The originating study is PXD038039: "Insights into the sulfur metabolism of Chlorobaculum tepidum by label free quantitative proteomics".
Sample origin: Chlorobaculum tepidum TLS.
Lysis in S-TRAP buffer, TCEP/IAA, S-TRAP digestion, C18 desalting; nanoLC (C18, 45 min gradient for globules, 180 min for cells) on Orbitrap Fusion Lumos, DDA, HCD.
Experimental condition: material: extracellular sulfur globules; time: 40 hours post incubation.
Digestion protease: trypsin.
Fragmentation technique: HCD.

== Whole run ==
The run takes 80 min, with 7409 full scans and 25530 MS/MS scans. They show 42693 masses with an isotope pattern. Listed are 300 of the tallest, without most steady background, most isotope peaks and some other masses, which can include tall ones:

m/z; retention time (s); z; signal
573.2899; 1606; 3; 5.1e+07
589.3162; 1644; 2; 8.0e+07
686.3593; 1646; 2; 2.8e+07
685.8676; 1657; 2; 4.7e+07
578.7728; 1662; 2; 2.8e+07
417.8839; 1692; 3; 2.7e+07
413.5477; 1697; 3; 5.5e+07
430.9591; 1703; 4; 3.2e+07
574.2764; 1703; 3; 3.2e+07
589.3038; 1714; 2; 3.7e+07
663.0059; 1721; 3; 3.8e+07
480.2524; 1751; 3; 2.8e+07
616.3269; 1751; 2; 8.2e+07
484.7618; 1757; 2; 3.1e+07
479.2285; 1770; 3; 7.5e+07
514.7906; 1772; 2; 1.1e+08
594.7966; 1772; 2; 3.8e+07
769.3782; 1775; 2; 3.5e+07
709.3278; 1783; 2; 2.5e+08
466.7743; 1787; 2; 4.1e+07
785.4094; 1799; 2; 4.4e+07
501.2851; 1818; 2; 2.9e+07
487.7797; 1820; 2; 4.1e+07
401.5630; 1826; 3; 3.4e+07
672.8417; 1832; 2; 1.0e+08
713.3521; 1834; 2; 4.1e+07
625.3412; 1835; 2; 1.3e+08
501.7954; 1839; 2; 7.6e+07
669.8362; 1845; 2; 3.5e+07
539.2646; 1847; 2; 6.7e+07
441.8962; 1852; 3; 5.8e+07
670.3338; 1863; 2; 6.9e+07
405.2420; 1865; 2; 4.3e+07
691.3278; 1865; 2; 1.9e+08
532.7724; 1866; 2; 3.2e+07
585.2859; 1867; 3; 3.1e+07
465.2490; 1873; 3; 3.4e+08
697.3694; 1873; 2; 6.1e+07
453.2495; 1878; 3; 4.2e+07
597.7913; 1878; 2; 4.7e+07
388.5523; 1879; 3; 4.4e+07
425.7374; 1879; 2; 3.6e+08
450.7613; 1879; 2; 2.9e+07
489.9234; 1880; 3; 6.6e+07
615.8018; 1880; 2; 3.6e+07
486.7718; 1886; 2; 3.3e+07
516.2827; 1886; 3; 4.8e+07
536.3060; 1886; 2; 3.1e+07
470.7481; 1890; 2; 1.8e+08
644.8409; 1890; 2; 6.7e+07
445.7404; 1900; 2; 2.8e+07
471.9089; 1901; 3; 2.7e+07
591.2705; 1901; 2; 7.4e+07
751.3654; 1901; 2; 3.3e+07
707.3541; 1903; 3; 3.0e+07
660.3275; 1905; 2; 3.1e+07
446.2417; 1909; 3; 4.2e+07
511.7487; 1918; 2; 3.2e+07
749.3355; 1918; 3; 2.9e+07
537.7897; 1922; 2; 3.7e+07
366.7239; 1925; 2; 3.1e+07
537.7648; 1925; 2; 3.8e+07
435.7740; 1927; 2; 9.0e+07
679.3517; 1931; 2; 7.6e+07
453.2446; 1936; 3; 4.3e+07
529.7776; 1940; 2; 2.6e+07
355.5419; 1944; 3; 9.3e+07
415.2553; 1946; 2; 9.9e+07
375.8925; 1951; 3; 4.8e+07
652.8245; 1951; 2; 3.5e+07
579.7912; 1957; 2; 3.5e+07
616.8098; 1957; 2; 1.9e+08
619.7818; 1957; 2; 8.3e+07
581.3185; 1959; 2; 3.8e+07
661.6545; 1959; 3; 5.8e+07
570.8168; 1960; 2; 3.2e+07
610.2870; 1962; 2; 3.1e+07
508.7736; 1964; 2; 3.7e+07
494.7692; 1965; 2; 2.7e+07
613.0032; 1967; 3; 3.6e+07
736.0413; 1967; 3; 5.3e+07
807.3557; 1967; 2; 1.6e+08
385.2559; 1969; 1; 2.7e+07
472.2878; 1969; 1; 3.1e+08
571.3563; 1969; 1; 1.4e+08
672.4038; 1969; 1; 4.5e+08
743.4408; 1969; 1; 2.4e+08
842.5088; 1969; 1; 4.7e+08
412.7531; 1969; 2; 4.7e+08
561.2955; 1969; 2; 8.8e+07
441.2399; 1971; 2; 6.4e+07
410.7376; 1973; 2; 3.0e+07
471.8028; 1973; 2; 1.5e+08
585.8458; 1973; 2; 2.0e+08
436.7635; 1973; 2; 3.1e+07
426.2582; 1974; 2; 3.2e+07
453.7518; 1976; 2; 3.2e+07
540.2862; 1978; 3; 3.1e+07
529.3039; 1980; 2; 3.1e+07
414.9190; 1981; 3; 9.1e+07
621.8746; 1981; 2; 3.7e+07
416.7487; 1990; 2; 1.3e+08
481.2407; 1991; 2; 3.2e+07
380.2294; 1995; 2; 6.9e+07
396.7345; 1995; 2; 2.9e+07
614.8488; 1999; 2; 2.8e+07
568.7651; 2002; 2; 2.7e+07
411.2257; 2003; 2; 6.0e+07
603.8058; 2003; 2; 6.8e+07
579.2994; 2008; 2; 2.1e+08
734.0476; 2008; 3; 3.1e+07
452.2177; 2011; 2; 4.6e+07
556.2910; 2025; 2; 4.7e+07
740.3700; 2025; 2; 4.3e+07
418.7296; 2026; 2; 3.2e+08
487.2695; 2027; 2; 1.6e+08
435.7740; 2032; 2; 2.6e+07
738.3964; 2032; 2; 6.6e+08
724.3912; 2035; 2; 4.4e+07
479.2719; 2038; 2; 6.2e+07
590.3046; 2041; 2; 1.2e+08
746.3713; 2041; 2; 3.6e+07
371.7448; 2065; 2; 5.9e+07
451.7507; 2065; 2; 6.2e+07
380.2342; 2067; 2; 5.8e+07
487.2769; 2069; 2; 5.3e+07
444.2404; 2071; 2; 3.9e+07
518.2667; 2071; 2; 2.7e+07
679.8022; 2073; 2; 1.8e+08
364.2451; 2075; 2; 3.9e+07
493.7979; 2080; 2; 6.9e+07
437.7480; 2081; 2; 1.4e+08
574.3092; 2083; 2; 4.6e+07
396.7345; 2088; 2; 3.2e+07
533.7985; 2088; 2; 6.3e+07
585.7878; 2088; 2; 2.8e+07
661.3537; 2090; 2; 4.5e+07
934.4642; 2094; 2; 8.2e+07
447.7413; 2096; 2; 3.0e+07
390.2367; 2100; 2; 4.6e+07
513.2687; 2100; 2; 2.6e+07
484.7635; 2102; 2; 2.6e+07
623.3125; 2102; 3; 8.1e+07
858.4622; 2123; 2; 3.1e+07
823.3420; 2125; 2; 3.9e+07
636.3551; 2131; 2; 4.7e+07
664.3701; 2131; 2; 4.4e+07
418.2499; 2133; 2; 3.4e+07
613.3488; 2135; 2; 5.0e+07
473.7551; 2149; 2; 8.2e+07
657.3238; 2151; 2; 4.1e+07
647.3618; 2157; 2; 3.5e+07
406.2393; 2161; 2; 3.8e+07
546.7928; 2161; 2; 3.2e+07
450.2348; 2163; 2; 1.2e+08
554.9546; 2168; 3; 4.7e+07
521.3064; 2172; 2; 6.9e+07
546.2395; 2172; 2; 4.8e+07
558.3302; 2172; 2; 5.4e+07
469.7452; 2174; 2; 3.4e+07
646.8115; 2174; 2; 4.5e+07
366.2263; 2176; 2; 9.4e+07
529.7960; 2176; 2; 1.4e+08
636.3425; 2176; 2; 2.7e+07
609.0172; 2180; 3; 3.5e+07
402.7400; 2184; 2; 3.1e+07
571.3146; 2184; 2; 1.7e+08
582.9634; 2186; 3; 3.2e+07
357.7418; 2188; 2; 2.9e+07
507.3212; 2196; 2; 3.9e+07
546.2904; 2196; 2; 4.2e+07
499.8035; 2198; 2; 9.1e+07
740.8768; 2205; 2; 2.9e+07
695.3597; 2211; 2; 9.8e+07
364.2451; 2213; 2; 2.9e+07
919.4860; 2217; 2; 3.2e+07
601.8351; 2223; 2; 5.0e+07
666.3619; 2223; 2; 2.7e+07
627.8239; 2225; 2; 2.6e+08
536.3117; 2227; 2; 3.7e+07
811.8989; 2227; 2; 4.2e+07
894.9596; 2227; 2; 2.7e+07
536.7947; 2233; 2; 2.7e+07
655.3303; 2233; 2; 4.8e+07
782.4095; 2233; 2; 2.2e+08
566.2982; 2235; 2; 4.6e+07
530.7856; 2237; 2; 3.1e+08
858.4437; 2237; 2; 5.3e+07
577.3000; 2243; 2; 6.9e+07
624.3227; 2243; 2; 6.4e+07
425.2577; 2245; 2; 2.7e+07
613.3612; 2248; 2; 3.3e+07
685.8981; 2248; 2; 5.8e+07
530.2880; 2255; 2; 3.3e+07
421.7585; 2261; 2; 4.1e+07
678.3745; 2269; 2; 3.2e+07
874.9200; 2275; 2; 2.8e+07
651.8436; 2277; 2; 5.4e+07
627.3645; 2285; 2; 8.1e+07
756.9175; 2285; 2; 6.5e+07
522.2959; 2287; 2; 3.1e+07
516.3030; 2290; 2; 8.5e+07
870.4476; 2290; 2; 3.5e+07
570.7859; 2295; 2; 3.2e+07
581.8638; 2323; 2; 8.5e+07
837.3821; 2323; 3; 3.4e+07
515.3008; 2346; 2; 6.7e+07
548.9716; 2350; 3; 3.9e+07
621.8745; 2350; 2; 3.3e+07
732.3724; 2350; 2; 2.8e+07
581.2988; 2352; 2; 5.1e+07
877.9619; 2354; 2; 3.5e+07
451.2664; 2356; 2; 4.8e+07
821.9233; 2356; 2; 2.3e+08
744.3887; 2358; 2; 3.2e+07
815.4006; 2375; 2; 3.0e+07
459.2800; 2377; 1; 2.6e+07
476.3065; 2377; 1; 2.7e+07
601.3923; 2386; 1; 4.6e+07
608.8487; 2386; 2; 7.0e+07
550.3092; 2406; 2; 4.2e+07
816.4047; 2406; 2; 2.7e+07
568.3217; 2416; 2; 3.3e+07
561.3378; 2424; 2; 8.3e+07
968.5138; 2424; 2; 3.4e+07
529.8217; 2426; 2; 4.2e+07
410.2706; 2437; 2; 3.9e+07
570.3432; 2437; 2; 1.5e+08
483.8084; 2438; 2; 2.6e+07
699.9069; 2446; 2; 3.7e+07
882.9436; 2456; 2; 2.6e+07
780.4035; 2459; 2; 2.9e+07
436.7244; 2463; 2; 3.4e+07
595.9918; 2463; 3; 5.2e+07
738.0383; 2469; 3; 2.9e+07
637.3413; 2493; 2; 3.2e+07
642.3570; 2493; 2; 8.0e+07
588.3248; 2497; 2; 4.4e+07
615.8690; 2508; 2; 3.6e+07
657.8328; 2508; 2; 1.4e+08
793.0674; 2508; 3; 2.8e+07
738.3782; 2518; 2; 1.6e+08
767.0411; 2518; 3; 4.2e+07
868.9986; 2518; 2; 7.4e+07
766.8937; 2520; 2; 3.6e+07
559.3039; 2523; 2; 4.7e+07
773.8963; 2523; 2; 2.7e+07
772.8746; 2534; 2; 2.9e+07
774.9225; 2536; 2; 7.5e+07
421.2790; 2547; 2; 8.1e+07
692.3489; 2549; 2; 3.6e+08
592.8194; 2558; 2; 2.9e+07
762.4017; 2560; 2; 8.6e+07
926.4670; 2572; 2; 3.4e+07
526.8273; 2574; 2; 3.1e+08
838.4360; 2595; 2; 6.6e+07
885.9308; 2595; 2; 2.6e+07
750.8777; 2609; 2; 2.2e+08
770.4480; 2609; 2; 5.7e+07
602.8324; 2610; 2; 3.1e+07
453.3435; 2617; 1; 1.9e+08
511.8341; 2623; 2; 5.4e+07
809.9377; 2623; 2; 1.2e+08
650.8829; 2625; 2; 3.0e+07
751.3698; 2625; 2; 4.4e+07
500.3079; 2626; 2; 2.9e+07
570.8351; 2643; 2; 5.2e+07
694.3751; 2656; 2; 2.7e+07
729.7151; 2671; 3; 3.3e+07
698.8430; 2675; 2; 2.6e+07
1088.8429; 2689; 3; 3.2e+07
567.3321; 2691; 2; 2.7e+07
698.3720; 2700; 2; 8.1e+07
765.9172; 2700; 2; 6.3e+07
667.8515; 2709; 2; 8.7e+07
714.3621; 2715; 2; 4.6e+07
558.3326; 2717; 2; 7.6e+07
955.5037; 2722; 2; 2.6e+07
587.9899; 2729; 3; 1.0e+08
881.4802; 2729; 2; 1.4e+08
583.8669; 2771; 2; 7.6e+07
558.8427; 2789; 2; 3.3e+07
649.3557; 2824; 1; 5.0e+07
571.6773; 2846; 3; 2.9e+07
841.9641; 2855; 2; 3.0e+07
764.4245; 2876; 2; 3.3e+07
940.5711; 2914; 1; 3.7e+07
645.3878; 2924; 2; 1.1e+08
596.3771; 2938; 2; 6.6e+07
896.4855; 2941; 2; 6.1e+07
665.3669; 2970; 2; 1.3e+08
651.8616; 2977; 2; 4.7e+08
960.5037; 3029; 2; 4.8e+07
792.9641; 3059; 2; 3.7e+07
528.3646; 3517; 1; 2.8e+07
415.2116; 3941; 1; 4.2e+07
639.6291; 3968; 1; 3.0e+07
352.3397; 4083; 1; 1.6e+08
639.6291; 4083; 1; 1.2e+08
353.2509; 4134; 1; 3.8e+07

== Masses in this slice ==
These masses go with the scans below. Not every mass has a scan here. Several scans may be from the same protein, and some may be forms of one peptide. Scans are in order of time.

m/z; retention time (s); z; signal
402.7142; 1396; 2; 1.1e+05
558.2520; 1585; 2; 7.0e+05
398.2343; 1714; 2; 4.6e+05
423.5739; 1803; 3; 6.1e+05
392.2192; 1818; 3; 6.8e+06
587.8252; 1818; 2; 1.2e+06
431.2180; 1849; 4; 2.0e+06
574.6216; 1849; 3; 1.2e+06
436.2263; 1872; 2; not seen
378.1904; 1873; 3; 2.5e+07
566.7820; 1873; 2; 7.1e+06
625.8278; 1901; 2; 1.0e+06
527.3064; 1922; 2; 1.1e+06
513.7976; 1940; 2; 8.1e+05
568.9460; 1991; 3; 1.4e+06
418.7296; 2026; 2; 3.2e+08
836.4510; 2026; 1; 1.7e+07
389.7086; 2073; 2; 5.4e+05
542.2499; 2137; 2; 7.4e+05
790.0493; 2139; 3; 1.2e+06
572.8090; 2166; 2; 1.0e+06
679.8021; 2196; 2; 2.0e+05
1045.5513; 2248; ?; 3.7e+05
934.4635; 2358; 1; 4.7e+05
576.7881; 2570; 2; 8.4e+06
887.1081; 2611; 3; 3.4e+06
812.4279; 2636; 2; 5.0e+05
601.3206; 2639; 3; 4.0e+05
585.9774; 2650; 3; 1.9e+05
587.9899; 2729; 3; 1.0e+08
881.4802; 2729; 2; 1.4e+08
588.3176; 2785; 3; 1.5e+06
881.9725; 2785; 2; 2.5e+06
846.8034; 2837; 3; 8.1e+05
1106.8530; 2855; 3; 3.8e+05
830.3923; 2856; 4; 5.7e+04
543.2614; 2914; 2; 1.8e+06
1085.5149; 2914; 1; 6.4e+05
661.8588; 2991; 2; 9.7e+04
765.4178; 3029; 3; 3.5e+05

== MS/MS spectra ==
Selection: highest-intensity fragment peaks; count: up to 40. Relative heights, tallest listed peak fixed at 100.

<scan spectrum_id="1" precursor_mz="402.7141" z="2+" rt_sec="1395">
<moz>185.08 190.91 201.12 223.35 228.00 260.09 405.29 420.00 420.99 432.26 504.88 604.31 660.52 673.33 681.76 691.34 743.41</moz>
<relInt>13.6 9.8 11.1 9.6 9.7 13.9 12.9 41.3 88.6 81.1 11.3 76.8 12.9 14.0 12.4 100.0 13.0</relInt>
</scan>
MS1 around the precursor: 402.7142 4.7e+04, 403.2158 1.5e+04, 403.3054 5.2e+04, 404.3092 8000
Annotated peaks: y4 at 432.26, y6 +GD at 604.31, y7 +S at 691.34, b2 +LS at 201.12, y7-H2O at 673.33, int(SGD) at 260.09
Proposed peptide: LSGDASVR
Certainty: highly likely

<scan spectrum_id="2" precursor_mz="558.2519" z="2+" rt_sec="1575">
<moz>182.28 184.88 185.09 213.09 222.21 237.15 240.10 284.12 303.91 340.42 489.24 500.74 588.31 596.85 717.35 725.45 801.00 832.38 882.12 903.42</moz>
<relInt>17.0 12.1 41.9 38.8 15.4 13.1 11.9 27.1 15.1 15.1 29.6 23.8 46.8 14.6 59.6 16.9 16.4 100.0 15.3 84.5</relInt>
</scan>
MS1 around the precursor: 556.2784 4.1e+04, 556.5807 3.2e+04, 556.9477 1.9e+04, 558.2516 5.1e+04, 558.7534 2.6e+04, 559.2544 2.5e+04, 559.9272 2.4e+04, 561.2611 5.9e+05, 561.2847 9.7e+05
Annotated peaks: y4 at 489.24, y5 +V at 588.31, y6 +E at 717.35, y7 +D at 832.38, y8 +A at 903.42, y9++ +P at 500.74, b2 +DP at 213.09, b3 +A at 284.12, a2 at 185.09
Proposed peptide: DPADEVNAER
Certainty: almost certain

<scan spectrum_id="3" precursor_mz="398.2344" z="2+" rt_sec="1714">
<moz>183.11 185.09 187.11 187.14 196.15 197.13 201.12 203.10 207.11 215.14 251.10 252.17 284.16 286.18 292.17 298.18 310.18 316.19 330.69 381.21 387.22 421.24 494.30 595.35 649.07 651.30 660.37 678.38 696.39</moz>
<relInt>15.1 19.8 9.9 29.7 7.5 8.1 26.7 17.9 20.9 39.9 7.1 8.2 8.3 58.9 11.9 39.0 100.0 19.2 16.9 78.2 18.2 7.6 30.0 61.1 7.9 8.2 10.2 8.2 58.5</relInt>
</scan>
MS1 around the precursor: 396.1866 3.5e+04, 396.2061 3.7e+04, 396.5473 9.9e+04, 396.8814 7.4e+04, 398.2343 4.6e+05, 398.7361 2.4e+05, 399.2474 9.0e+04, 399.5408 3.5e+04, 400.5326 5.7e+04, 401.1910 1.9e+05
Annotated peaks: y2 +YK at 310.18, y3 +A at 381.21, y4 +L at 494.30, y5 +T at 595.35, y5++ at 298.18, y6 +T at 696.39, b2 +VT at 201.12, y2-H2O at 292.17, y6-H2O at 678.38, b2-H2O at 183.11, b3-H2O at 284.16, int(TT-H2O) at 185.09, int(TL-CO) at 187.14, int(TL-H2O) at 197.13, int(TT) at 203.10, int(TL) at 215.14, int(TLA) at 286.18, int(TTL) at 316.19, int(TTLA) at 387.22
Proposed peptide: VTTLAYK
Certainty: almost certain

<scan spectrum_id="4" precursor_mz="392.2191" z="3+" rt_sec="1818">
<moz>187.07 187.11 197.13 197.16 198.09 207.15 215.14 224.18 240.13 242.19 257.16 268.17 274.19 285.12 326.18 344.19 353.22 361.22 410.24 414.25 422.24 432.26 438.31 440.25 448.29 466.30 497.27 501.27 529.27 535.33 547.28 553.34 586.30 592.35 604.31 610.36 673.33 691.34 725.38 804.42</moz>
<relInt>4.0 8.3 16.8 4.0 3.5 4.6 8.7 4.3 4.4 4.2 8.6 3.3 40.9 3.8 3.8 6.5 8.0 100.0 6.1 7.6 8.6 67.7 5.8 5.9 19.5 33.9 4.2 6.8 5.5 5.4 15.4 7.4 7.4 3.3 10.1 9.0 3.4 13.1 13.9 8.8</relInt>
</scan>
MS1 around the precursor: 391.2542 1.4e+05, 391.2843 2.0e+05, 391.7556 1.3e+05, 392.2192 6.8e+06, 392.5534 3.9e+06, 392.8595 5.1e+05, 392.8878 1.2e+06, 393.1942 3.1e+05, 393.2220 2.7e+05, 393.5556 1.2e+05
Compared with scan 1, the neutral mass is about 370.22 Da heavier. Recurring here: scan 1's y4, y6 and y7.
Annotated peaks: y2 +VR at 274.19, y3 +S at 361.22, y4 +A at 432.26, y5 +D at 547.28, y6 +G at 604.31, y7 +S at 691.34, y8 +L at 804.42, y2-NH3 at 257.16, y3-NH3 at 344.19, y4-H2O at 414.25, y5-H2O at 529.27, y6-H2O at 586.30, y7-H2O at 673.33, b3-H2O at 353.22, b4-H2O at 466.30, b5-H2O at 553.34, b6-H2O at 610.36, b7-H2O at 725.38, a2 at 215.14, int(DA) at 187.07, int(SV) at 187.11, int(LK) at 242.19
Proposed peptide: ELKLSGDASVR
Certainty: almost certain

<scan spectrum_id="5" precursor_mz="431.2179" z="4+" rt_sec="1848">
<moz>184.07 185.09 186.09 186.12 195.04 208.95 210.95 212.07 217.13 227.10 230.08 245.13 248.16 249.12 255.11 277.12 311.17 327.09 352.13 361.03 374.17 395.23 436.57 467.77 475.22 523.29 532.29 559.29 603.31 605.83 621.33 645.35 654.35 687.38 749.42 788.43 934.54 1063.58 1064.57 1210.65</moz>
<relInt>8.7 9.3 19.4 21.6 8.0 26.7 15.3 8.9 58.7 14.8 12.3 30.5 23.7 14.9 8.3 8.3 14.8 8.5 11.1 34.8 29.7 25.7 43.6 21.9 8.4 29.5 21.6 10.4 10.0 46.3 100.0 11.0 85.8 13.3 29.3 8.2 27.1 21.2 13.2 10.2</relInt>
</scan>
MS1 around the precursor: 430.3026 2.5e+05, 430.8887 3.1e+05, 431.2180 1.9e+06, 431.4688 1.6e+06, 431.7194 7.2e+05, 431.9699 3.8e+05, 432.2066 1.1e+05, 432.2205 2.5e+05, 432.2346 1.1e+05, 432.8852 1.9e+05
Annotated peaks: y2 +TK at 248.16, y3 +F at 395.23, y5 +PE at 621.33, y5++ at 311.17, y6 +K at 749.42, y8 +GK at 934.54, y8++ at 467.77, y9 +E at 1063.58, y9++ at 532.29, y10 +F at 1210.65, y10++ at 605.83, y11++ +P at 654.35, y11+++ at 436.57, b2 +AN at 186.09, y5-H2O at 603.31, y9-H2O++ at 523.29, y11-H2O++ at 645.35, int(GK) at 186.12, int(PF-CO) at 217.13, int(PE) at 227.10, int(GGD) at 230.08, int(PF) at 245.13, int(FT) at 249.12, int(FE) at 277.12, int(PFE) at 374.17, int(PEFT) at 475.22, int(PFEGK) at 559.29, int(PFEGKK) at 687.38
Proposed peptide: ANGGDPFEGKKPEFTK
Certainty: almost certain

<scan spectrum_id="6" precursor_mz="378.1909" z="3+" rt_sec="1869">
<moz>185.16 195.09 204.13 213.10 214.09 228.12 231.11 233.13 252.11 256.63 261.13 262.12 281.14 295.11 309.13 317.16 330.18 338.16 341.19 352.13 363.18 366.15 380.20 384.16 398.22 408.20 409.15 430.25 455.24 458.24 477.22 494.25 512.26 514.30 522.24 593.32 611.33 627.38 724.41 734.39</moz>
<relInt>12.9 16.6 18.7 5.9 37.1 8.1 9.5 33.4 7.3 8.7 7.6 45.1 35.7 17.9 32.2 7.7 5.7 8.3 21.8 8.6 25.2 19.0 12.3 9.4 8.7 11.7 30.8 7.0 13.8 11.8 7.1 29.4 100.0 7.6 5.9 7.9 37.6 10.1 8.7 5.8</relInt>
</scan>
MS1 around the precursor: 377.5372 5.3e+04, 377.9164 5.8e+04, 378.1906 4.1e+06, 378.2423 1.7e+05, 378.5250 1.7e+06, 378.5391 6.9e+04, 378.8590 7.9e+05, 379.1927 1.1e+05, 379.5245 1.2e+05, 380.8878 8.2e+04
Annotated peaks: y2 +GK at 204.13, y3 +H at 341.19, y4 +G at 398.22, y5 +G at 455.24, y5++ at 228.12, y6 +G at 512.26, y6++ at 256.63, y7 +V at 611.33, y8 +I at 724.41, b3 +GGF at 262.12, b4 +M[Oxidation] at 409.15, b5 +I at 522.24, y4-H2O at 380.20, b5-CH4SO at 458.24, a5 at 494.25, int(GH) at 195.09, int(M[Oxidation]I-CO) at 233.13, int(GGH) at 252.11, int(M[Oxidation]I) at 261.13, int(FM[Oxidation]) at 295.11, int(GGGH) at 309.13, int(GFM[Oxidation]) at 352.13, int(FM[Oxidation]I) at 408.20
Proposed peptide: GGFM[Oxidation]IVGGGHGK
Certainty: almost certain

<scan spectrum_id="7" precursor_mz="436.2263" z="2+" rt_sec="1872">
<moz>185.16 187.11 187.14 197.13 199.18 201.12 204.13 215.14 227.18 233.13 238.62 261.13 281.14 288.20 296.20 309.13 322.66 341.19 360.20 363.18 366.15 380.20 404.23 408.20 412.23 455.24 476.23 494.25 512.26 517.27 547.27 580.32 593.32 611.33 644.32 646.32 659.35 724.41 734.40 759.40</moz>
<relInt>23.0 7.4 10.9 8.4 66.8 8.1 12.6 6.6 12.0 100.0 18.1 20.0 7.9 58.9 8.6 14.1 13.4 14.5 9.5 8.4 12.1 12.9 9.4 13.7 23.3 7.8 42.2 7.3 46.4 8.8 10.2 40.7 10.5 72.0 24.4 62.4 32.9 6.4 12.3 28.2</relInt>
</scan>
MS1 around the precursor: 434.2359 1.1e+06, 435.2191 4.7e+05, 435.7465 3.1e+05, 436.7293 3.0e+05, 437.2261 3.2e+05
Relative to scan 6, the neutral mass is about 261.11 Da lighter. Recurring here: that scan's y2, y3, y5, y6, y7 and y8. Moved by the same mass: that scan's b5 to 261.13 (b2 here).
Annotated peaks: y2 +GK at 204.13, y3 +H at 341.19, y5 +GG at 455.24, y6 +G at 512.26, y7 +V at 611.33, y8 +I at 724.41, b2 +M[Oxidation]I at 261.13, b3 +V at 360.20, y2-NH3 at 187.11, y4-H2O at 380.20, b2-CH4SO at 197.13, b3-CH4SO at 296.20, a2 at 233.13, p-CH4SO++ at 404.23, int(GGGH) at 309.13
Proposed peptide: M[Oxidation]IVGGGHGK
Certainty: almost certain

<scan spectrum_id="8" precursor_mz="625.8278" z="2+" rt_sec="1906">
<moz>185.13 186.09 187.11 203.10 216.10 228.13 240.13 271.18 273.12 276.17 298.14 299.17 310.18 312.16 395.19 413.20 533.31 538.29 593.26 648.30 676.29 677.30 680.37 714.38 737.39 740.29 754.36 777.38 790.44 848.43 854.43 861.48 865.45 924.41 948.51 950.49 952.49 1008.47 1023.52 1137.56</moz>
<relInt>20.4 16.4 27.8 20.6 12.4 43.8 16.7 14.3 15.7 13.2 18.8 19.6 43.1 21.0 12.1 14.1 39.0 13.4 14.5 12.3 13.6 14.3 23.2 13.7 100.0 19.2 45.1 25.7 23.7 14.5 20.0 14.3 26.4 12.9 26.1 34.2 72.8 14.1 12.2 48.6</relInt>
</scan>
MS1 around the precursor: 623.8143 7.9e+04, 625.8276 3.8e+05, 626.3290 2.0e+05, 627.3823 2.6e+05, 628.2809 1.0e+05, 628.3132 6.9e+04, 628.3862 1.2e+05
Annotated peaks: y2 +TR at 276.17, y5 +GTV at 533.31, y6 +F at 680.37, y7 +G at 737.39, y8 +Q at 865.45, y9 +S at 952.49, y10 +A at 1023.52, y12 +GG at 1137.56, b3 +IGG at 228.13, b4 +A at 299.17, y8-NH3 at 848.43, a4 at 271.18, int(QG) at 186.09, int(SQ) at 216.10, int(SQG) at 273.12
Proposed peptide: IGGASQGFGTVTR
Certainty: almost certain

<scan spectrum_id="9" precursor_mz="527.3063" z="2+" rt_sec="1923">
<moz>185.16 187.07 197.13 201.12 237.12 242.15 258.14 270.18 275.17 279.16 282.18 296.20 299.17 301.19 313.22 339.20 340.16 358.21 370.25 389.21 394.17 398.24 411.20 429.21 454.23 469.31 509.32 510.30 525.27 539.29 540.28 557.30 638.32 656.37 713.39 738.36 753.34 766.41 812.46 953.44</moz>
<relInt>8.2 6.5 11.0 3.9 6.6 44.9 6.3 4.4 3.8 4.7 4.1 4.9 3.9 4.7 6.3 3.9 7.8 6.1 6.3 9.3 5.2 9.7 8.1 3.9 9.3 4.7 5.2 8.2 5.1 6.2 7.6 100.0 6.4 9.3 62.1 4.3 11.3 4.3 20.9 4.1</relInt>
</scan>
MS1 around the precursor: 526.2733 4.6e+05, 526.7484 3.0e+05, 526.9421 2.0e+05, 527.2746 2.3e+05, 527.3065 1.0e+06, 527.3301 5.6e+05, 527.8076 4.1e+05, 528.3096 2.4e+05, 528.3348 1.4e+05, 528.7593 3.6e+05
Annotated peaks: y4 at 389.21, y6 +PA at 557.30, y6++ at 279.16, y7 +V at 656.37, y8 +G at 713.39, y9 +V at 812.46, b3 +GAL at 242.15, b5 +VG at 398.24, y2-NH3 at 201.12, y6-NH3 at 540.28, a5 at 370.25, int(VP) at 197.13, int(LVG) at 270.18, int(PAGN) at 340.16, int(PAGNA) at 411.20
Proposed peptide: GALVGVPAGNAK
Certainty: highly likely

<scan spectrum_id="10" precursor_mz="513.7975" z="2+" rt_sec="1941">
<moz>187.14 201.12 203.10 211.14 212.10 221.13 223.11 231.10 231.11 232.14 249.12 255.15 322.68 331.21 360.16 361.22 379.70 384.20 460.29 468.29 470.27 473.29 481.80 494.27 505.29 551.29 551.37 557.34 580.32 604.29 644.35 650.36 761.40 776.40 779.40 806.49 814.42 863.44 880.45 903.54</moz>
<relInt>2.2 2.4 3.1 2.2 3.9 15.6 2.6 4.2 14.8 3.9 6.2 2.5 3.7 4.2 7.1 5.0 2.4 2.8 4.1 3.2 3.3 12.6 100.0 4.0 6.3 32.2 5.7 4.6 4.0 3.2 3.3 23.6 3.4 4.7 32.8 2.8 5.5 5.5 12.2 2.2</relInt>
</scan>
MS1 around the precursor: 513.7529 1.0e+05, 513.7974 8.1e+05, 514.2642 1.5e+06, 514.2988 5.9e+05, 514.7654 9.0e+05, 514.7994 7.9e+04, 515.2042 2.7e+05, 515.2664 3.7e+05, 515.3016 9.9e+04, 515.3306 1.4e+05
Annotated peaks: y2 +GR at 232.14, b5 at 551.37, y6-CH4SO at 580.32, y8-CH4SO at 806.49, p-CH4SO++ at 481.80, p-NH3++ at 505.29
Proposed peptide: RLLPAPM[Oxidation]GR
Certainty: highly likely
Probably co-isolated: FTEVGYVGR [z=2] - b2 at 249.12, y3 at 331.21, y4 at 494.27, y5 at 551.29, y6 at 650.36, y7 at 779.40, y8 at 880.45

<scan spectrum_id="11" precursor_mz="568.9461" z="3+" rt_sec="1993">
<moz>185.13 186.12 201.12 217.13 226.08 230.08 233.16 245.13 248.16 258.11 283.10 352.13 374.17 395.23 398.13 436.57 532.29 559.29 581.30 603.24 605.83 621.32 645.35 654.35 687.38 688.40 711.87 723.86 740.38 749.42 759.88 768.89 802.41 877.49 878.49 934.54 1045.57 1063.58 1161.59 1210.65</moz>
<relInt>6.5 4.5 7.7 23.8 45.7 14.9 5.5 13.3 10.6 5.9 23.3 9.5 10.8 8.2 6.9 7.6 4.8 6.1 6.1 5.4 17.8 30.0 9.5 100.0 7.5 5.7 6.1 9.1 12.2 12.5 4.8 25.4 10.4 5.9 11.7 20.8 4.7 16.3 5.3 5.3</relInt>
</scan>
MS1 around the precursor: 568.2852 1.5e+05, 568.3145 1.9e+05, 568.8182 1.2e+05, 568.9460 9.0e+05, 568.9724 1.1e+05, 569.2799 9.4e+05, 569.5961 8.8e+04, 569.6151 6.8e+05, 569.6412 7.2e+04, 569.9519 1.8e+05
Compared with scan 5, the neutral mass is about 17.03 Da lighter. The peaks in common include scan 5's y5, y6, y8, y9, y9++, y10, y10++ and y11++.
Annotated peaks: y2 +TK at 248.16, y3 +F at 395.23, y5 +PE at 621.32, y6 +K at 749.42, y8 +GK at 934.54, y9 +E at 1063.58, y9++ at 532.29, y10 +F at 1210.65, y10++ at 605.83, y11++ +P at 654.35, y12++ +D at 711.87, y13++ +G at 740.38, y14++ +G at 768.89, b3 +AN[Ammonia-loss]G at 226.08, b4 +G at 283.10, b5 +D at 398.13, y9-H2O at 1045.57, y11-H2O++ at 645.35, y14-H2O++ at 759.88, int(GK) at 186.12, int(PF-CO) at 217.13, int(GGD) at 230.08, int(PF) at 245.13, int(PFE) at 374.17, int(PFEGK) at 559.29, int(PFEGKK) at 687.38
Proposed peptide: AN[Ammonia-loss]GGDPFEGKKPEFTK
Certainty: more likely than not

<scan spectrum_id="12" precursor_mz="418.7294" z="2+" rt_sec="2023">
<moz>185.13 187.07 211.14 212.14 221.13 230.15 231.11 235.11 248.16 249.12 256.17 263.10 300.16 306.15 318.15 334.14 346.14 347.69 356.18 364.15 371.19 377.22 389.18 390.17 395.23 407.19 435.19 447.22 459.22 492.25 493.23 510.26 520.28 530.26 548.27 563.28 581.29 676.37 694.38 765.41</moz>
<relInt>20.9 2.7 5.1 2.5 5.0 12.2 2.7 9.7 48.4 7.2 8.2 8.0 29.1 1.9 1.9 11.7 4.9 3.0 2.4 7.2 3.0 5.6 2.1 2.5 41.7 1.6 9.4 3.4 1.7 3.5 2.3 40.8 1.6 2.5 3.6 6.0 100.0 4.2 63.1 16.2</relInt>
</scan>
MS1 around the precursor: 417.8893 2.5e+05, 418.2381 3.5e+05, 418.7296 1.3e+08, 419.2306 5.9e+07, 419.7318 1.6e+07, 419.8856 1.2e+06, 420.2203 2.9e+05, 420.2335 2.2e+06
Annotated peaks: y2 +TK at 248.16, y3 +F at 395.23, y4 +D at 510.26, y5 +A at 581.29, y6 +L at 694.38, y6++ at 347.69, y7 +A at 765.41, b3 +AAL at 256.17, y2-H2O at 230.15, y3-H2O at 377.22, y4-H2O at 492.25, y4-NH3 at 493.23, y5-H2O at 563.28, y6-H2O at 676.37, int(AL) at 185.13, int(AD) at 187.07, int(FT-CO) at 221.13, int(FT-H2O) at 231.11, int(DF-CO) at 235.11, int(FT) at 249.12, int(DF) at 263.10, int(LAD) at 300.16, int(ADF) at 334.14, int(DFT-H2O) at 346.14, int(DFT) at 364.15, int(ALAD) at 371.19, int(ADFT) at 435.19, int(LADF) at 447.22
Proposed peptide: AALADFTK
Certainty: almost certain

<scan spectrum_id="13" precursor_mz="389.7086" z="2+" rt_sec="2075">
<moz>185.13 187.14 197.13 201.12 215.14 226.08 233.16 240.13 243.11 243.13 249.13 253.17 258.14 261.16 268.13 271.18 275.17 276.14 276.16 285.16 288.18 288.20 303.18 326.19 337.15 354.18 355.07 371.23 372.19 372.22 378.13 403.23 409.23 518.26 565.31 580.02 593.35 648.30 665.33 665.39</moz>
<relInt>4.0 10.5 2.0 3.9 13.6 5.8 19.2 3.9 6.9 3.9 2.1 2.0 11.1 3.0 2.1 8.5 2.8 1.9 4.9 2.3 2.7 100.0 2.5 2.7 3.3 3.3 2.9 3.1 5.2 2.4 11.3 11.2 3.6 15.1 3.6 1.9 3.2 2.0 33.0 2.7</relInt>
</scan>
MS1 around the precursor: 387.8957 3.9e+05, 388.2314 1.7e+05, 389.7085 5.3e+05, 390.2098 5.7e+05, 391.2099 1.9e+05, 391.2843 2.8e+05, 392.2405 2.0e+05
Annotated peaks: no assignments
Proposed peptide: none found

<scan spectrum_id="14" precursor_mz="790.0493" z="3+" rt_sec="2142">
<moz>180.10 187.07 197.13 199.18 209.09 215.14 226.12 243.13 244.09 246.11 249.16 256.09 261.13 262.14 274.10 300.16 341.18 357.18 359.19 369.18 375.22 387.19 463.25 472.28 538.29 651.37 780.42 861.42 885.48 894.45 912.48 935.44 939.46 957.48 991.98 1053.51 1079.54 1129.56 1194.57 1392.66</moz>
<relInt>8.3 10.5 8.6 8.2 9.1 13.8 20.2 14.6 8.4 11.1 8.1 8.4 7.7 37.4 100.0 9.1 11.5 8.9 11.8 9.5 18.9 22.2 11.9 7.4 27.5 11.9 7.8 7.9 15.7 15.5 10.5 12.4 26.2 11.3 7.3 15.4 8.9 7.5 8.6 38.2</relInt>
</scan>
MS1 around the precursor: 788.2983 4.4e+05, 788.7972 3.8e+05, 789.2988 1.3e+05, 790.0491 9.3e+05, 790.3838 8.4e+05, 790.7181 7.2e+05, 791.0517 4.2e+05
Annotated peaks: y2 +DK at 262.14, y3 +I at 375.22, y4 +Y at 538.29, y5 +L at 651.37, y6 +E at 780.42, y7 +N at 894.45, y9 +NA at 1079.54, y10 +D at 1194.57, y12 +PT at 1392.66, y15++ +SNK at 861.42, b3 +SGE at 274.10, b4 +L at 387.19, b3-H2O at 256.09, b4-H2O at 369.18, b9-CH4SO at 912.48, a3 at 246.11, a4 at 359.19, int(GE) at 187.07, int(EL-CO) at 215.14, int(EL) at 243.13, int(NE) at 244.09, int(LM[Oxidation]) at 261.13, int(GEL) at 300.16, int(NEL) at 357.18
Proposed peptide: SGELLM[Oxidation]SNKPTDNANELYIDK
Certainty: almost certain

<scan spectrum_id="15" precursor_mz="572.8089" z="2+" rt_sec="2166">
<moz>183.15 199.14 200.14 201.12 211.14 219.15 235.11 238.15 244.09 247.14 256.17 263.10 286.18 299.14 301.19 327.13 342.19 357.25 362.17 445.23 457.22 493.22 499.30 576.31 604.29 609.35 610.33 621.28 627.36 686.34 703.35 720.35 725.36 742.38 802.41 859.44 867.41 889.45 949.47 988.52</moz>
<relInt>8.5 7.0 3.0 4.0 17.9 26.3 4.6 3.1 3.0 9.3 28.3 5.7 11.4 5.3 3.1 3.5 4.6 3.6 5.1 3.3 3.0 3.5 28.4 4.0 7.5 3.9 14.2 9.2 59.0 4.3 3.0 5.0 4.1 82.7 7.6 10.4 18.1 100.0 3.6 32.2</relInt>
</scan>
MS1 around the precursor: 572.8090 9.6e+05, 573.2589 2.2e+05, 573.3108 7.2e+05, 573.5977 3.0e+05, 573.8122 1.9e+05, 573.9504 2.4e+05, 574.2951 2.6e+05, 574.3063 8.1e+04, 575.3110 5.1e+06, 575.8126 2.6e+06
Annotated peaks: y3 +PIG at 286.18, y5 +GR at 499.30, y6 +Q at 627.36, y7 +D at 742.38, y8 +F at 889.45, y8++ at 445.23, y9 +V at 988.52, b3 +GVV at 256.17, b8 at 859.44, y6-NH3 at 610.33, y7-NH3 at 725.36, b3-H2O at 238.15, int(PI-CO) at 183.15, int(VV) at 199.14, int(PI) at 211.14, int(VF-CO) at 219.15, int(FD-CO) at 235.11, int(DQ) at 244.09, int(VF) at 247.14, int(FD) at 263.10, int(QGR) at 342.19, int(VFD) at 362.17, int(DQGR) at 457.22
Proposed peptide: GVVFDQGRPIG
Certainty: almost certain

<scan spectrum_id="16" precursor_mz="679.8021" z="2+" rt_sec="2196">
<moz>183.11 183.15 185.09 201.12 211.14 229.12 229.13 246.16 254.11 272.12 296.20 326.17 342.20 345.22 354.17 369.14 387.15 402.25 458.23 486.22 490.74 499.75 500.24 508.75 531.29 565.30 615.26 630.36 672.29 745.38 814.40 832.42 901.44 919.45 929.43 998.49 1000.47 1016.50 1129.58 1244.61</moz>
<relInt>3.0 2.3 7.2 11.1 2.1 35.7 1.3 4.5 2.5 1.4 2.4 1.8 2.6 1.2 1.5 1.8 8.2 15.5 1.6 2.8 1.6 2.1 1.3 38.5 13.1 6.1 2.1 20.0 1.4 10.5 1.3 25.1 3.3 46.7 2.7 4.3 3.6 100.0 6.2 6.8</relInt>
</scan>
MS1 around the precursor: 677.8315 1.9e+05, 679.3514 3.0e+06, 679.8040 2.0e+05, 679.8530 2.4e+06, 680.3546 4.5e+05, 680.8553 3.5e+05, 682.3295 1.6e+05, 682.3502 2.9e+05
Annotated peaks: y9 at 1000.47
Proposed peptide: GWDPADEVNAER
Certainty: about even

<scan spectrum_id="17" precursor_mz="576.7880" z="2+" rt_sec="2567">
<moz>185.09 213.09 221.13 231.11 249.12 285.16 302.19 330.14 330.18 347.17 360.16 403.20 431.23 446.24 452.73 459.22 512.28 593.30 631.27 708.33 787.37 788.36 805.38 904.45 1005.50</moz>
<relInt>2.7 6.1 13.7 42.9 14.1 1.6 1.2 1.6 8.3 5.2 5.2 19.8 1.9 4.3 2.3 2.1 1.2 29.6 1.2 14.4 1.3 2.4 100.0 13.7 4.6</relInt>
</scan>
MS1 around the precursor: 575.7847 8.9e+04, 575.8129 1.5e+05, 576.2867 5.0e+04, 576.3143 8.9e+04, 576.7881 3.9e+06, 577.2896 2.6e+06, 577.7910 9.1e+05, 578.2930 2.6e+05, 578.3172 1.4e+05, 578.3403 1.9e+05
Annotated peaks: y3 +GDR at 347.17, y4 +V at 446.24, y5 +F at 593.30, y6 +D at 708.33, y7 +P at 805.38, y7++ at 403.20, y8 +V at 904.45, y8++ at 452.73, y9 +T at 1005.50, b2 +FT at 249.12, y3-NH3 at 330.14, y7-H2O at 787.37, y7-NH3 at 788.36, b2-H2O at 231.11, b3-H2O at 330.18, a2 at 221.13, int(PD-CO) at 185.09, int(PD) at 213.09, int(PDF) at 360.16, int(VPDF) at 459.22, int(PDFVGD) at 631.27
Proposed peptide: FTVPDFVGDR
Certainty: almost certain

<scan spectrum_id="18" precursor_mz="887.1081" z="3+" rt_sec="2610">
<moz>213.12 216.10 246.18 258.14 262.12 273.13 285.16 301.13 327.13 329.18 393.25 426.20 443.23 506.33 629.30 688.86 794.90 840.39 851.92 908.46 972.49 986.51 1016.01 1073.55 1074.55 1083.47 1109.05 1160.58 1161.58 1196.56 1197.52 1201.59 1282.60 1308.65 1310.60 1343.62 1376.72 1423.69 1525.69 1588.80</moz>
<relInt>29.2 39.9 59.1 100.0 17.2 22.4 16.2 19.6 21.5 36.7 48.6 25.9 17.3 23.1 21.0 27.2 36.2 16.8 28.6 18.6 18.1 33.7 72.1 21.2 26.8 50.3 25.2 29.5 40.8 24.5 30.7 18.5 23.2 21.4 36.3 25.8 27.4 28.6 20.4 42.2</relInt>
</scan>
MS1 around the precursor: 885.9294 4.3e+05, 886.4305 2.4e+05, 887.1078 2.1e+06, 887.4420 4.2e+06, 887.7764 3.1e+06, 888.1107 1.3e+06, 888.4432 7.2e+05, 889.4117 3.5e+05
Annotated peaks: y2 +VK at 246.18, y3 +F at 393.25, y4 +L at 506.33, y11 at 1376.72, y11++ at 688.86, y13 +PD at 1588.80, y13++ at 794.90, y14++ +N at 851.92, y15++ +L at 908.46, y16++ +Q at 972.49, y17++ +S at 1016.01, y18++ +W at 1109.05, y20++ +AN at 1201.59, b3 +SAV at 258.14, b4 +A at 329.18, b5 +N at 443.23, b6 +W at 629.30, y9-NH3 at 1074.55, b5-NH3 at 426.20, int(SQ) at 216.10, int(NW-CO) at 273.13, int(VAN) at 285.16, int(NW) at 301.13, int(NPD) at 327.13
Proposed peptide: SAVANWSQLNPDERLNDNELFVK
Certainty: almost certain

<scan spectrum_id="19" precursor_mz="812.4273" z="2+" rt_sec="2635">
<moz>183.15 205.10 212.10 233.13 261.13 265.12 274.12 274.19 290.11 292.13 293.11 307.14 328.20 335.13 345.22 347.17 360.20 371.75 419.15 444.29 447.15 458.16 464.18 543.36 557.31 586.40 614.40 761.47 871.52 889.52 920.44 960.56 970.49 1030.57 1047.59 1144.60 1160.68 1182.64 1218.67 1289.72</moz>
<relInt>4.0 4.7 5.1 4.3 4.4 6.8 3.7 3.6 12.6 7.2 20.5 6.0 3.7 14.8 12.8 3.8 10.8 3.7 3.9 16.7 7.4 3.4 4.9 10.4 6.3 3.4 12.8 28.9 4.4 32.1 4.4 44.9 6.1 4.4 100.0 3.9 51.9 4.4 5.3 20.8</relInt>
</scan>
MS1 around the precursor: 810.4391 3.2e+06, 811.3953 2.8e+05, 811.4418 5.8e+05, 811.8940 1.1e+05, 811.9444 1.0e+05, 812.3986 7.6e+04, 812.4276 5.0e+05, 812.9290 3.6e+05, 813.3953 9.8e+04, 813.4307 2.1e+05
Annotated peaks: y2 +VR at 274.19, y3 +A at 345.22, y4 +V at 444.29, y5 +V at 543.36, y6 +A at 614.40, y7 +F at 761.47, y8 +Q at 889.52, y9 +A at 960.56, y10 +S at 1047.59, y11 +L at 1160.68, y12 +E at 1289.72, b3 +GNY at 335.13, b4 +E at 464.18, y3-NH3 at 328.20, y10-NH3 at 1030.57, b4-NH3 at 447.15, a3 at 307.14, int(YE-CO) at 265.12, int(YE) at 293.11, int(AQF) at 347.17
Proposed peptide: GNYELSAQFAVVAVR
Certainty: almost certain

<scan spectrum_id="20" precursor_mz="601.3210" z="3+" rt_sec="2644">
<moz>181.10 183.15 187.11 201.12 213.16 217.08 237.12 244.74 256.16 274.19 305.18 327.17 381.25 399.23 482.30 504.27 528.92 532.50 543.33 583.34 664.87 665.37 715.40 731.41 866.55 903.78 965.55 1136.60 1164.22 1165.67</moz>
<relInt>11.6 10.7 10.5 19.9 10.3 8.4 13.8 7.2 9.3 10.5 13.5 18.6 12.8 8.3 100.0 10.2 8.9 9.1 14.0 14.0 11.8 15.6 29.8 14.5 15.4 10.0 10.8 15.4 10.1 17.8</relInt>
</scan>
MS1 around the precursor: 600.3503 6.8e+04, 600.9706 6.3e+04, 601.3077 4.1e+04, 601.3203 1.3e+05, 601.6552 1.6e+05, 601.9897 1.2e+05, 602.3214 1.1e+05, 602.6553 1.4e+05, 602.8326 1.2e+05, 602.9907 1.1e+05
Annotated peaks: y8 at 965.55, y10 +SI at 1165.67, y10++ at 583.34, y11++ +Y at 664.87, y12++ +T at 715.40, b2 +ES at 217.08, y11++ M+1 at 665.37
Proposed peptide: ESGVTYSIVRPTAFFK
Certainty: highly likely

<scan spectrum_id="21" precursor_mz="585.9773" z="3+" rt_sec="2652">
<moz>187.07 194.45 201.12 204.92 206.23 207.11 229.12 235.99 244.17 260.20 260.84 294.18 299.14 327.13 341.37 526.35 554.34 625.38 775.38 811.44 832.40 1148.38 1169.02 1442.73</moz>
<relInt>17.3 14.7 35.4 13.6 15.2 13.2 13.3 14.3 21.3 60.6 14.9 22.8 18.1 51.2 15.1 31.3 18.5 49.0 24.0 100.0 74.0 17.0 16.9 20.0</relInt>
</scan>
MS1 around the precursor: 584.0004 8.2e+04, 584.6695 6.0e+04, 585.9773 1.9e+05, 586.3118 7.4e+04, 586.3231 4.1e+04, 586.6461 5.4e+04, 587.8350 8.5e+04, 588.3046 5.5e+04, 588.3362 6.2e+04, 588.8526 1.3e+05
Annotated peaks: y2 +FK at 294.18, y6 at 775.38, y7 +G at 832.40, b5 at 554.34, b6 +A at 625.38, b8 +AD at 811.44, a5 at 526.35, int(AD) at 187.07, int(DL-CO) at 201.12, int(DL) at 229.12
Proposed peptide: VRLNAAADLGNGYFFK
Certainty: highly likely

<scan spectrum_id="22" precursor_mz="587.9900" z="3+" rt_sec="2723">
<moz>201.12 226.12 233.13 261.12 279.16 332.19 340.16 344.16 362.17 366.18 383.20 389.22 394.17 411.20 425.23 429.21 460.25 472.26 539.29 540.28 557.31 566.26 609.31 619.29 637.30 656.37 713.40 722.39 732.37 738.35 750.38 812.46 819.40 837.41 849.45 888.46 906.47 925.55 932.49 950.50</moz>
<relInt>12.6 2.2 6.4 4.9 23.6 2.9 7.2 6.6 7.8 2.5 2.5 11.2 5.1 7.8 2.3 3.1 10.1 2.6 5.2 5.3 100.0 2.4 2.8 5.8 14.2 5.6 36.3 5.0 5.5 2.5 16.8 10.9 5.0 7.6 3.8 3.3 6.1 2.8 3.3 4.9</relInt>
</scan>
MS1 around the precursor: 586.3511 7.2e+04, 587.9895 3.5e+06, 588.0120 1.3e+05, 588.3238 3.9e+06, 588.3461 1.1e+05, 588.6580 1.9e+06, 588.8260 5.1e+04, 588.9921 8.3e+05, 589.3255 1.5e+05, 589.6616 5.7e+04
Relative to scan 9, this peptide measures about 708.35 Da heavier. The peaks in common include that scan's y4, y6, y6++, y7, y8 and y9. Moved by the same mass: that scan's b3 to 950.50 (b9 here).
Annotated peaks: y3 +NAK at 332.19, y4 +G at 389.22, y5 +A at 460.25, y6 +P at 557.31, y6++ at 279.16, y7 +V at 656.37, y8 +G at 713.40, y9 +V at 812.46, y10 +L at 925.55, b2 +VT at 201.12, b8 at 837.41, b9 +L at 950.50, y6-NH3 at 540.28, b8-H2O at 819.40, b9-H2O at 932.49, int(PAG) at 226.12, int(PY-CO) at 233.13, int(PY) at 261.12, int(PAGN) at 340.16, int(TPY-H2O) at 344.16, int(TPY) at 362.17, int(PAGNA) at 411.20, int(PYTFG) at 566.26, int(PYTFGA) at 637.30
Proposed peptide: VTPYTFGALVGVPAGNAK
Certainty: almost certain

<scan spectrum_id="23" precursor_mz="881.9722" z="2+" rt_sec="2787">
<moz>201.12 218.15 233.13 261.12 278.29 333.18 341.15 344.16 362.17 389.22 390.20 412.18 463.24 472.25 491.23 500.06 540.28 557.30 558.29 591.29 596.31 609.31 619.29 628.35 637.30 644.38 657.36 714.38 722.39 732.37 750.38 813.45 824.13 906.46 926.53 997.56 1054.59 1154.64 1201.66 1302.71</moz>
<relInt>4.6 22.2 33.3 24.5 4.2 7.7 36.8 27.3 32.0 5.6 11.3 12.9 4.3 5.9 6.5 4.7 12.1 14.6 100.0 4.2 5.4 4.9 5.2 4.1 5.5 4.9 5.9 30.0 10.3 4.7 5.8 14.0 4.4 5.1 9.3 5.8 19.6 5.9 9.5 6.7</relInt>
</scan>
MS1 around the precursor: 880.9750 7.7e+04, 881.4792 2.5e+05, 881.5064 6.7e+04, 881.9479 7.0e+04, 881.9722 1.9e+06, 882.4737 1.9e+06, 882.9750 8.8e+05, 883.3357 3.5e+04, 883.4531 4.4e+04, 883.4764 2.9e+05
Relative to scan 22, the neutral mass is about 0.98 Da heavier. Shared peaks include scan 22's b2. Shifted by that mass: that scan's y3 to 333.18, y4 to 390.20, y6 to 558.29, y7 to 657.36, y8 to 714.38.
Annotated peaks: y2 +AK at 218.15, y3 +N[Deamidated] at 333.18, y4 +G at 390.20, y6 +PA at 558.29, y7 +V at 657.36, y8 +G at 714.38, y9 +V at 813.45, y10 +L at 926.53, y11 +A at 997.56, y12 +G at 1054.59, y13 +F at 1201.66, b2 +VT at 201.12, b13 at 1302.71, int(PY-CO) at 233.13, int(PY) at 261.12, int(PAGN[Deamidated]) at 341.15, int(TPY-H2O) at 344.16, int(TPY) at 362.17, int(FGAL) at 389.22, int(PAGN[Deamidated]A) at 412.18, int(PYTFGA) at 637.30
Proposed peptide: VTPYTFGALVGVPAGN[Deamidated]AK
Certainty: almost certain

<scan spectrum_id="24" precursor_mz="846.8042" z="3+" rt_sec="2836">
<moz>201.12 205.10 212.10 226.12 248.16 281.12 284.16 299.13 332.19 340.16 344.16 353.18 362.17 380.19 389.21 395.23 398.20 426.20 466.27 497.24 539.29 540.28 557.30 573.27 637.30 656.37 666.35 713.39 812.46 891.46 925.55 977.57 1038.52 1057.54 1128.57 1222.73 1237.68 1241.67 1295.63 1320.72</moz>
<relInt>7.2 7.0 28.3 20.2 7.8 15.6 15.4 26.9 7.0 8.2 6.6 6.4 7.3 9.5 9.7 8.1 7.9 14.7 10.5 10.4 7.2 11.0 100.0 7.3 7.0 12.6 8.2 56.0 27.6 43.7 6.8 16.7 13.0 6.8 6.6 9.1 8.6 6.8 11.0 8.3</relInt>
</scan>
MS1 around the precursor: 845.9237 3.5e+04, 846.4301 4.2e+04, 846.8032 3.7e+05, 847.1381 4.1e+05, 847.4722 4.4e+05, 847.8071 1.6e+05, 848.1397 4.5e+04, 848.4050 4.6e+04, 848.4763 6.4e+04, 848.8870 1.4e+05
Compared with scan 22, this peptide measures about 776.44 Da heavier. Shared peaks include scan 22's b2, y3, y4, y6, y7, y8, y9 and y10.
Annotated peaks: y3 +NAK at 332.19, y4 +G at 389.21, y6 +PA at 557.30, y7 +V at 656.37, y8 +G at 713.39, y9 +V at 812.46, y10 +L at 925.55, b2 +VT at 201.12, b9 at 977.57, b11 +PY at 1237.68, y6-NH3 at 540.28, b3-H2O at 284.16, b12-H2O at 1320.72, int(FG) at 205.10, int(PAG) at 226.12, int(PAGN) at 340.16, int(TPY-H2O) at 344.16, int(TPY) at 362.17, int(PYTFGA) at 637.30
Proposed peptide: VTTLAYKVTPYTFGALVGVPAGNAK
Certainty: highly likely

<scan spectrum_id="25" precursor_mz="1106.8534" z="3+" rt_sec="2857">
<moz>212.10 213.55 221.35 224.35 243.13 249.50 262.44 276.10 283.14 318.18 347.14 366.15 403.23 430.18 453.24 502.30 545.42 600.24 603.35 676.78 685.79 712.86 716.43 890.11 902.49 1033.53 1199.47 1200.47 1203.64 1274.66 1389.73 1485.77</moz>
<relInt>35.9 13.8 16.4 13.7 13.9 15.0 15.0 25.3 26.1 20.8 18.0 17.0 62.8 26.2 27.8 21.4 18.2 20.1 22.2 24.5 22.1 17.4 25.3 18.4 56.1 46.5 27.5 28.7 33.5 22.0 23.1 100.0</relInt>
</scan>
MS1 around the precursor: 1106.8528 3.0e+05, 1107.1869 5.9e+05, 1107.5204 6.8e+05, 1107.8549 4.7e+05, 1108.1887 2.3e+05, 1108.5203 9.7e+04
Annotated peaks: y4 at 403.23, y5 +V at 502.30, y6 +T at 603.35, y7 +L at 716.43, y9 +GE at 902.49, y10 +M at 1033.53, y12 +GL at 1203.64, y15 +PNA at 1485.77, b3 +AGM[Oxidation] at 276.10, b4 +A at 347.14, b12 at 1199.47, b3-CH4SO at 212.10, b4-CH4SO at 283.14, b5-H2O at 430.18, int(EL) at 243.13, int(AVF) at 318.18, int(FAM[Oxidation]) at 366.15, int(PNAGL) at 453.24, b12 M+1 at 1200.47
Proposed peptide: AGM[Oxidation]ATNTDYSNGVAVFAM[Oxidation]PNAGLMGELTVGAQK
Certainty: highly likely

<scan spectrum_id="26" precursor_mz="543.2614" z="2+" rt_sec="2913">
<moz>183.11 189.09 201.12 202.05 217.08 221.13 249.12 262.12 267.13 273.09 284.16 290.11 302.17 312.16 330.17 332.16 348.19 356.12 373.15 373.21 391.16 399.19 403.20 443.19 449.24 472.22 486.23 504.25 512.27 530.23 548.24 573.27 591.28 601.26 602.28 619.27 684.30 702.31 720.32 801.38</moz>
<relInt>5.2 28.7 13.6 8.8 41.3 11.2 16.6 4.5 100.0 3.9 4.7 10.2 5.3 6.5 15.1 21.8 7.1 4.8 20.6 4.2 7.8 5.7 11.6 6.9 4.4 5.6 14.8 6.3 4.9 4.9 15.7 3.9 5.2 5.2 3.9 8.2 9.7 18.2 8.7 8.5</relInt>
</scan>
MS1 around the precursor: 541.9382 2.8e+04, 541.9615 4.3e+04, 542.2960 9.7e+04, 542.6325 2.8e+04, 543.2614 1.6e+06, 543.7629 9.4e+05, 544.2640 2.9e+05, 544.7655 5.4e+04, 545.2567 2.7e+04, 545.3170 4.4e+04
Annotated peaks: y2 +TF at 267.13, b2 +SE at 217.08, b3 +L at 330.17, b4 +W[Dioxidation] at 548.24, b5 +A at 619.27, b6 +T at 720.32, y2-H2O at 249.12, y3-H2O at 348.19, y4-H2O at 449.24, b3-H2O at 312.16, b4-H2O at 530.23, b5-H2O at 601.26, b6-H2O at 702.31, b7-H2O at 801.38, a2 at 189.09, a3 at 302.17, a5 at 591.28, int(TV-H2O) at 183.11, int(TV) at 201.12, int(W[Dioxidation]A-CO) at 262.12, int(W[Dioxidation]A) at 290.11, int(LW[Dioxidation]) at 332.16, int(W[Dioxidation]AT-H2O) at 373.15, int(ATVT) at 373.21, int(W[Dioxidation]AT) at 391.16, int(LW[Dioxidation]A) at 403.20, int(LW[Dioxidation]AT) at 504.25
Proposed peptide: SELW[Dioxidation]ATVTF
Certainty: highly likely

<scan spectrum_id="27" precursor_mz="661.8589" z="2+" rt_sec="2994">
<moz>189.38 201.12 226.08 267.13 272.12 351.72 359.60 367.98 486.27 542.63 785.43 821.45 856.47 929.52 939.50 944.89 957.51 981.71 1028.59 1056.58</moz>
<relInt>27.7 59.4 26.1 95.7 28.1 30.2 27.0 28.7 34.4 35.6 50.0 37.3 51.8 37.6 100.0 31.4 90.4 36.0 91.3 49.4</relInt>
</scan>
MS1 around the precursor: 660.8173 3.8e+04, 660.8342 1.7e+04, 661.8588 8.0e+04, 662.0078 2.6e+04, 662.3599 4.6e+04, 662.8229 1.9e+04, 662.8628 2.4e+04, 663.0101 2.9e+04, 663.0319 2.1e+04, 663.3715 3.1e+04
Against scan 26, this peptide measures about 237.19 Da heavier. Shared peaks include scan 26's y2. Moved by the same mass: scan 26's b4 to 785.43 (b6 here), b5 to 856.47 (b7 here), b6 to 957.51 (b8 here).
Annotated peaks: y2 +TF at 267.13, b4 at 486.27, b6 +LW at 785.43, b7 +A at 856.47, b8 +T at 957.51, b9 +V at 1056.58, b8-H2O at 939.50, a8 at 929.52, a9 at 1028.59, int(TV) at 201.12
Proposed peptide: LRSELWATVTF
Certainty: almost certain

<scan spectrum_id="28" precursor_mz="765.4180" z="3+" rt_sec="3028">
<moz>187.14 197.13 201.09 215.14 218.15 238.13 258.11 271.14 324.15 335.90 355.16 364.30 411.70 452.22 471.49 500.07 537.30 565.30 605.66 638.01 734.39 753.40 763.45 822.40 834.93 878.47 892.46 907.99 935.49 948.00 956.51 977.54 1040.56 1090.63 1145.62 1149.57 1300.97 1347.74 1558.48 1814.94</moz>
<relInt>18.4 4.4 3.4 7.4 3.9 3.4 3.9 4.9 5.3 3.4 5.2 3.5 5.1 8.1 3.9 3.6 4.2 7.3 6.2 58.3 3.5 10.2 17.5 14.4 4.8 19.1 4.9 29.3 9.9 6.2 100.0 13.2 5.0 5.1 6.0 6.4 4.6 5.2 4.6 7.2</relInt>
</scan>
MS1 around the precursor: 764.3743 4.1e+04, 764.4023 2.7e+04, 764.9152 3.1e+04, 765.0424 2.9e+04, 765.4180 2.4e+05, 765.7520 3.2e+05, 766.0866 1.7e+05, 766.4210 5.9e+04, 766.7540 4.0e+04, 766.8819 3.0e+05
Annotated peaks: y6 at 763.45, y7 +D at 878.47, y8 +V at 977.54, y9 +L at 1090.63, y11 +QE at 1347.74, y15 at 1814.94, y15++ at 907.99, y16++ +P at 956.51, y18++ +PA at 1040.56, b2 +IT at 215.14, y9-NH3++ at 537.30, y16-NH3++ at 948.00, b2-H2O at 197.13, a2 at 187.14, int(EQ) at 258.11, int(PPE) at 324.15, int(PEQ) at 355.16, int(PPEQ) at 452.22, int(PPEQI) at 565.30
Proposed peptide: ITPAPPEQIQELVDSLRYPK
Certainty: highly likely

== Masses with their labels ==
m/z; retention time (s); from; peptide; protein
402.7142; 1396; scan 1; LSGDASVR; Uncharacterized protein (Q8KBI3)
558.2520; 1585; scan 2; DPADEVNAER; Ysc84 actin-binding domain-containing protein (Q8KAE7)
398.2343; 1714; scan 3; VTTLAYK; Uncharacterized protein (Q8KBI3)
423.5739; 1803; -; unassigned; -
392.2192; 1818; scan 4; ELKLSGDASVR; Uncharacterized protein (Q8KBI3)
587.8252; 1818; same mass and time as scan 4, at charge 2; ELKLSGDASVR; Uncharacterized protein (Q8KBI3)
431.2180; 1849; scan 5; ANGGDPFEGKKPEFTK; Sodium:solute symporter family protein (Q8KBI1)
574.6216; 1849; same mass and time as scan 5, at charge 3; ANGGDPFEGKKPEFTK; Sodium:solute symporter family protein (Q8KBI1)
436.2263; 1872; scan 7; M[Oxidation]IVGGGHGK; Ysc84 actin-binding domain-containing protein (Q8KAE7)
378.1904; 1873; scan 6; GGFM[Oxidation]IVGGGHGK; Ysc84 actin-binding domain-containing protein (Q8KAE7)
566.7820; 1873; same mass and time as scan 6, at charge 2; GGFM[Oxidation]IVGGGHGK; Ysc84 actin-binding domain-containing protein (Q8KAE7)
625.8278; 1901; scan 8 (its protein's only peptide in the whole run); IGGASQGFGTVTR; macB (rests on one peptide)
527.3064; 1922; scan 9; GALVGVPAGNAK; Uncharacterized protein (Q8KBI3)
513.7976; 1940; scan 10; RLLPAPM[Oxidation]GR; rplV
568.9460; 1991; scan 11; AN[Ammonia-loss]GGDPFEGKKPEFTK (uncertain); Sodium:solute symporter family protein (Q8KBI1), if the peptide is right
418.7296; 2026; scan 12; AALADFTK; Ysc84 actin-binding domain-containing protein (Q8KAE7)
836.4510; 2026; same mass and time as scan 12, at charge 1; AALADFTK; Ysc84 actin-binding domain-containing protein (Q8KAE7)
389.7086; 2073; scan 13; unassigned; -
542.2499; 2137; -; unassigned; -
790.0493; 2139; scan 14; SGELLM[Oxidation]SNKPTDNANELYIDK; Sodium:solute symporter family protein (Q8KBI1)
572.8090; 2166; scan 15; GVVFDQGRPIG; Ysc84 actin-binding domain-containing protein (Q8KAE7)
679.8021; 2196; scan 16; GWDPADEVNAER (uncertain); Ysc84 actin-binding domain-containing protein (Q8KAE7), if the peptide is right
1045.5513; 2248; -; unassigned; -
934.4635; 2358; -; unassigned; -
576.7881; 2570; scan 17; FTVPDFVGDR; Sodium:solute symporter family protein (Q8KBI1)
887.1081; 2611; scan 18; SAVANWSQLNPDERLNDNELFVK; rplV
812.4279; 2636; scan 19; GNYELSAQFAVVAVR; Ysc84 actin-binding domain-containing protein (Q8KAE7)
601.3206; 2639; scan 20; ESGVTYSIVRPTAFFK; Divinyl chlorophyllide a 8-vinyl-reductase, chloroplastic (Q8KDI7)
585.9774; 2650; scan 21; VRLNAAADLGNGYFFK; Uncharacterized protein (Q8KBI3)
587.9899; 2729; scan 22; VTPYTFGALVGVPAGNAK; Uncharacterized protein (Q8KBI3)
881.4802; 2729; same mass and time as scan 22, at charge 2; VTPYTFGALVGVPAGNAK; Uncharacterized protein (Q8KBI3)
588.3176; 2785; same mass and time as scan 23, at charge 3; VTPYTFGALVGVPAGN[Deamidated]AK; Uncharacterized protein (Q8KBI3)
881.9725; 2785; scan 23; VTPYTFGALVGVPAGN[Deamidated]AK; Uncharacterized protein (Q8KBI3)
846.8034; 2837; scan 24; VTTLAYKVTPYTFGALVGVPAGNAK; Uncharacterized protein (Q8KBI3)
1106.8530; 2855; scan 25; AGM[Oxidation]ATNTDYSNGVAVFAM[Oxidation]PNAGLMGELTVGAQK; Ysc84 actin-binding domain-containing protein (Q8KAE7)
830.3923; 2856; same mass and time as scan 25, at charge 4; AGM[Oxidation]ATNTDYSNGVAVFAM[Oxidation]PNAGLMGELTVGAQK; Ysc84 actin-binding domain-containing protein (Q8KAE7)
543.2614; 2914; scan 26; SELW[Dioxidation]ATVTF; Uncharacterized protein (Q8KBI3)
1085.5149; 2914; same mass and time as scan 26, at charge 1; SELW[Dioxidation]ATVTF; Uncharacterized protein (Q8KBI3)
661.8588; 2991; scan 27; LRSELWATVTF; Uncharacterized protein (Q8KBI3)
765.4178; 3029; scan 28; ITPAPPEQIQELVDSLRYPK; Sodium:solute symporter family protein (Q8KBI1)

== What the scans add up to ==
- Scans 1, 3, 4, 9, 21, 22, 23, 24, 26 and 27: 9 peptides of Uncharacterized protein (CT1804, Q8KBI3). These scans cover residues 37-47, 76-91, 249-273 and 376-386 of its 386 residues.
- Scans 2, 6, 7, 12, 15, 19 and 25: 7 peptides of Ysc84 actin-binding domain-containing protein (CT2216, Q8KAE7). These scans cover residues 41-50, 81-103 and 131-186 of its 193 residues. Scan 16 may belong here too.
- Scans 5, 14, 17 and 28: 4 peptides of Sodium:solute symporter family protein (CT1806, Q8KBI1). These scans cover residues 101-110, 348-363, 368-388 and 567-586 of its 594 residues. Scan 11 may belong here too.
- Scans 10 and 18: 2 peptides of Large ribosomal subunit protein uL22 (rplV, Q8KAH7). These scans cover residues 53-75 and 87-95 of its 119 residues.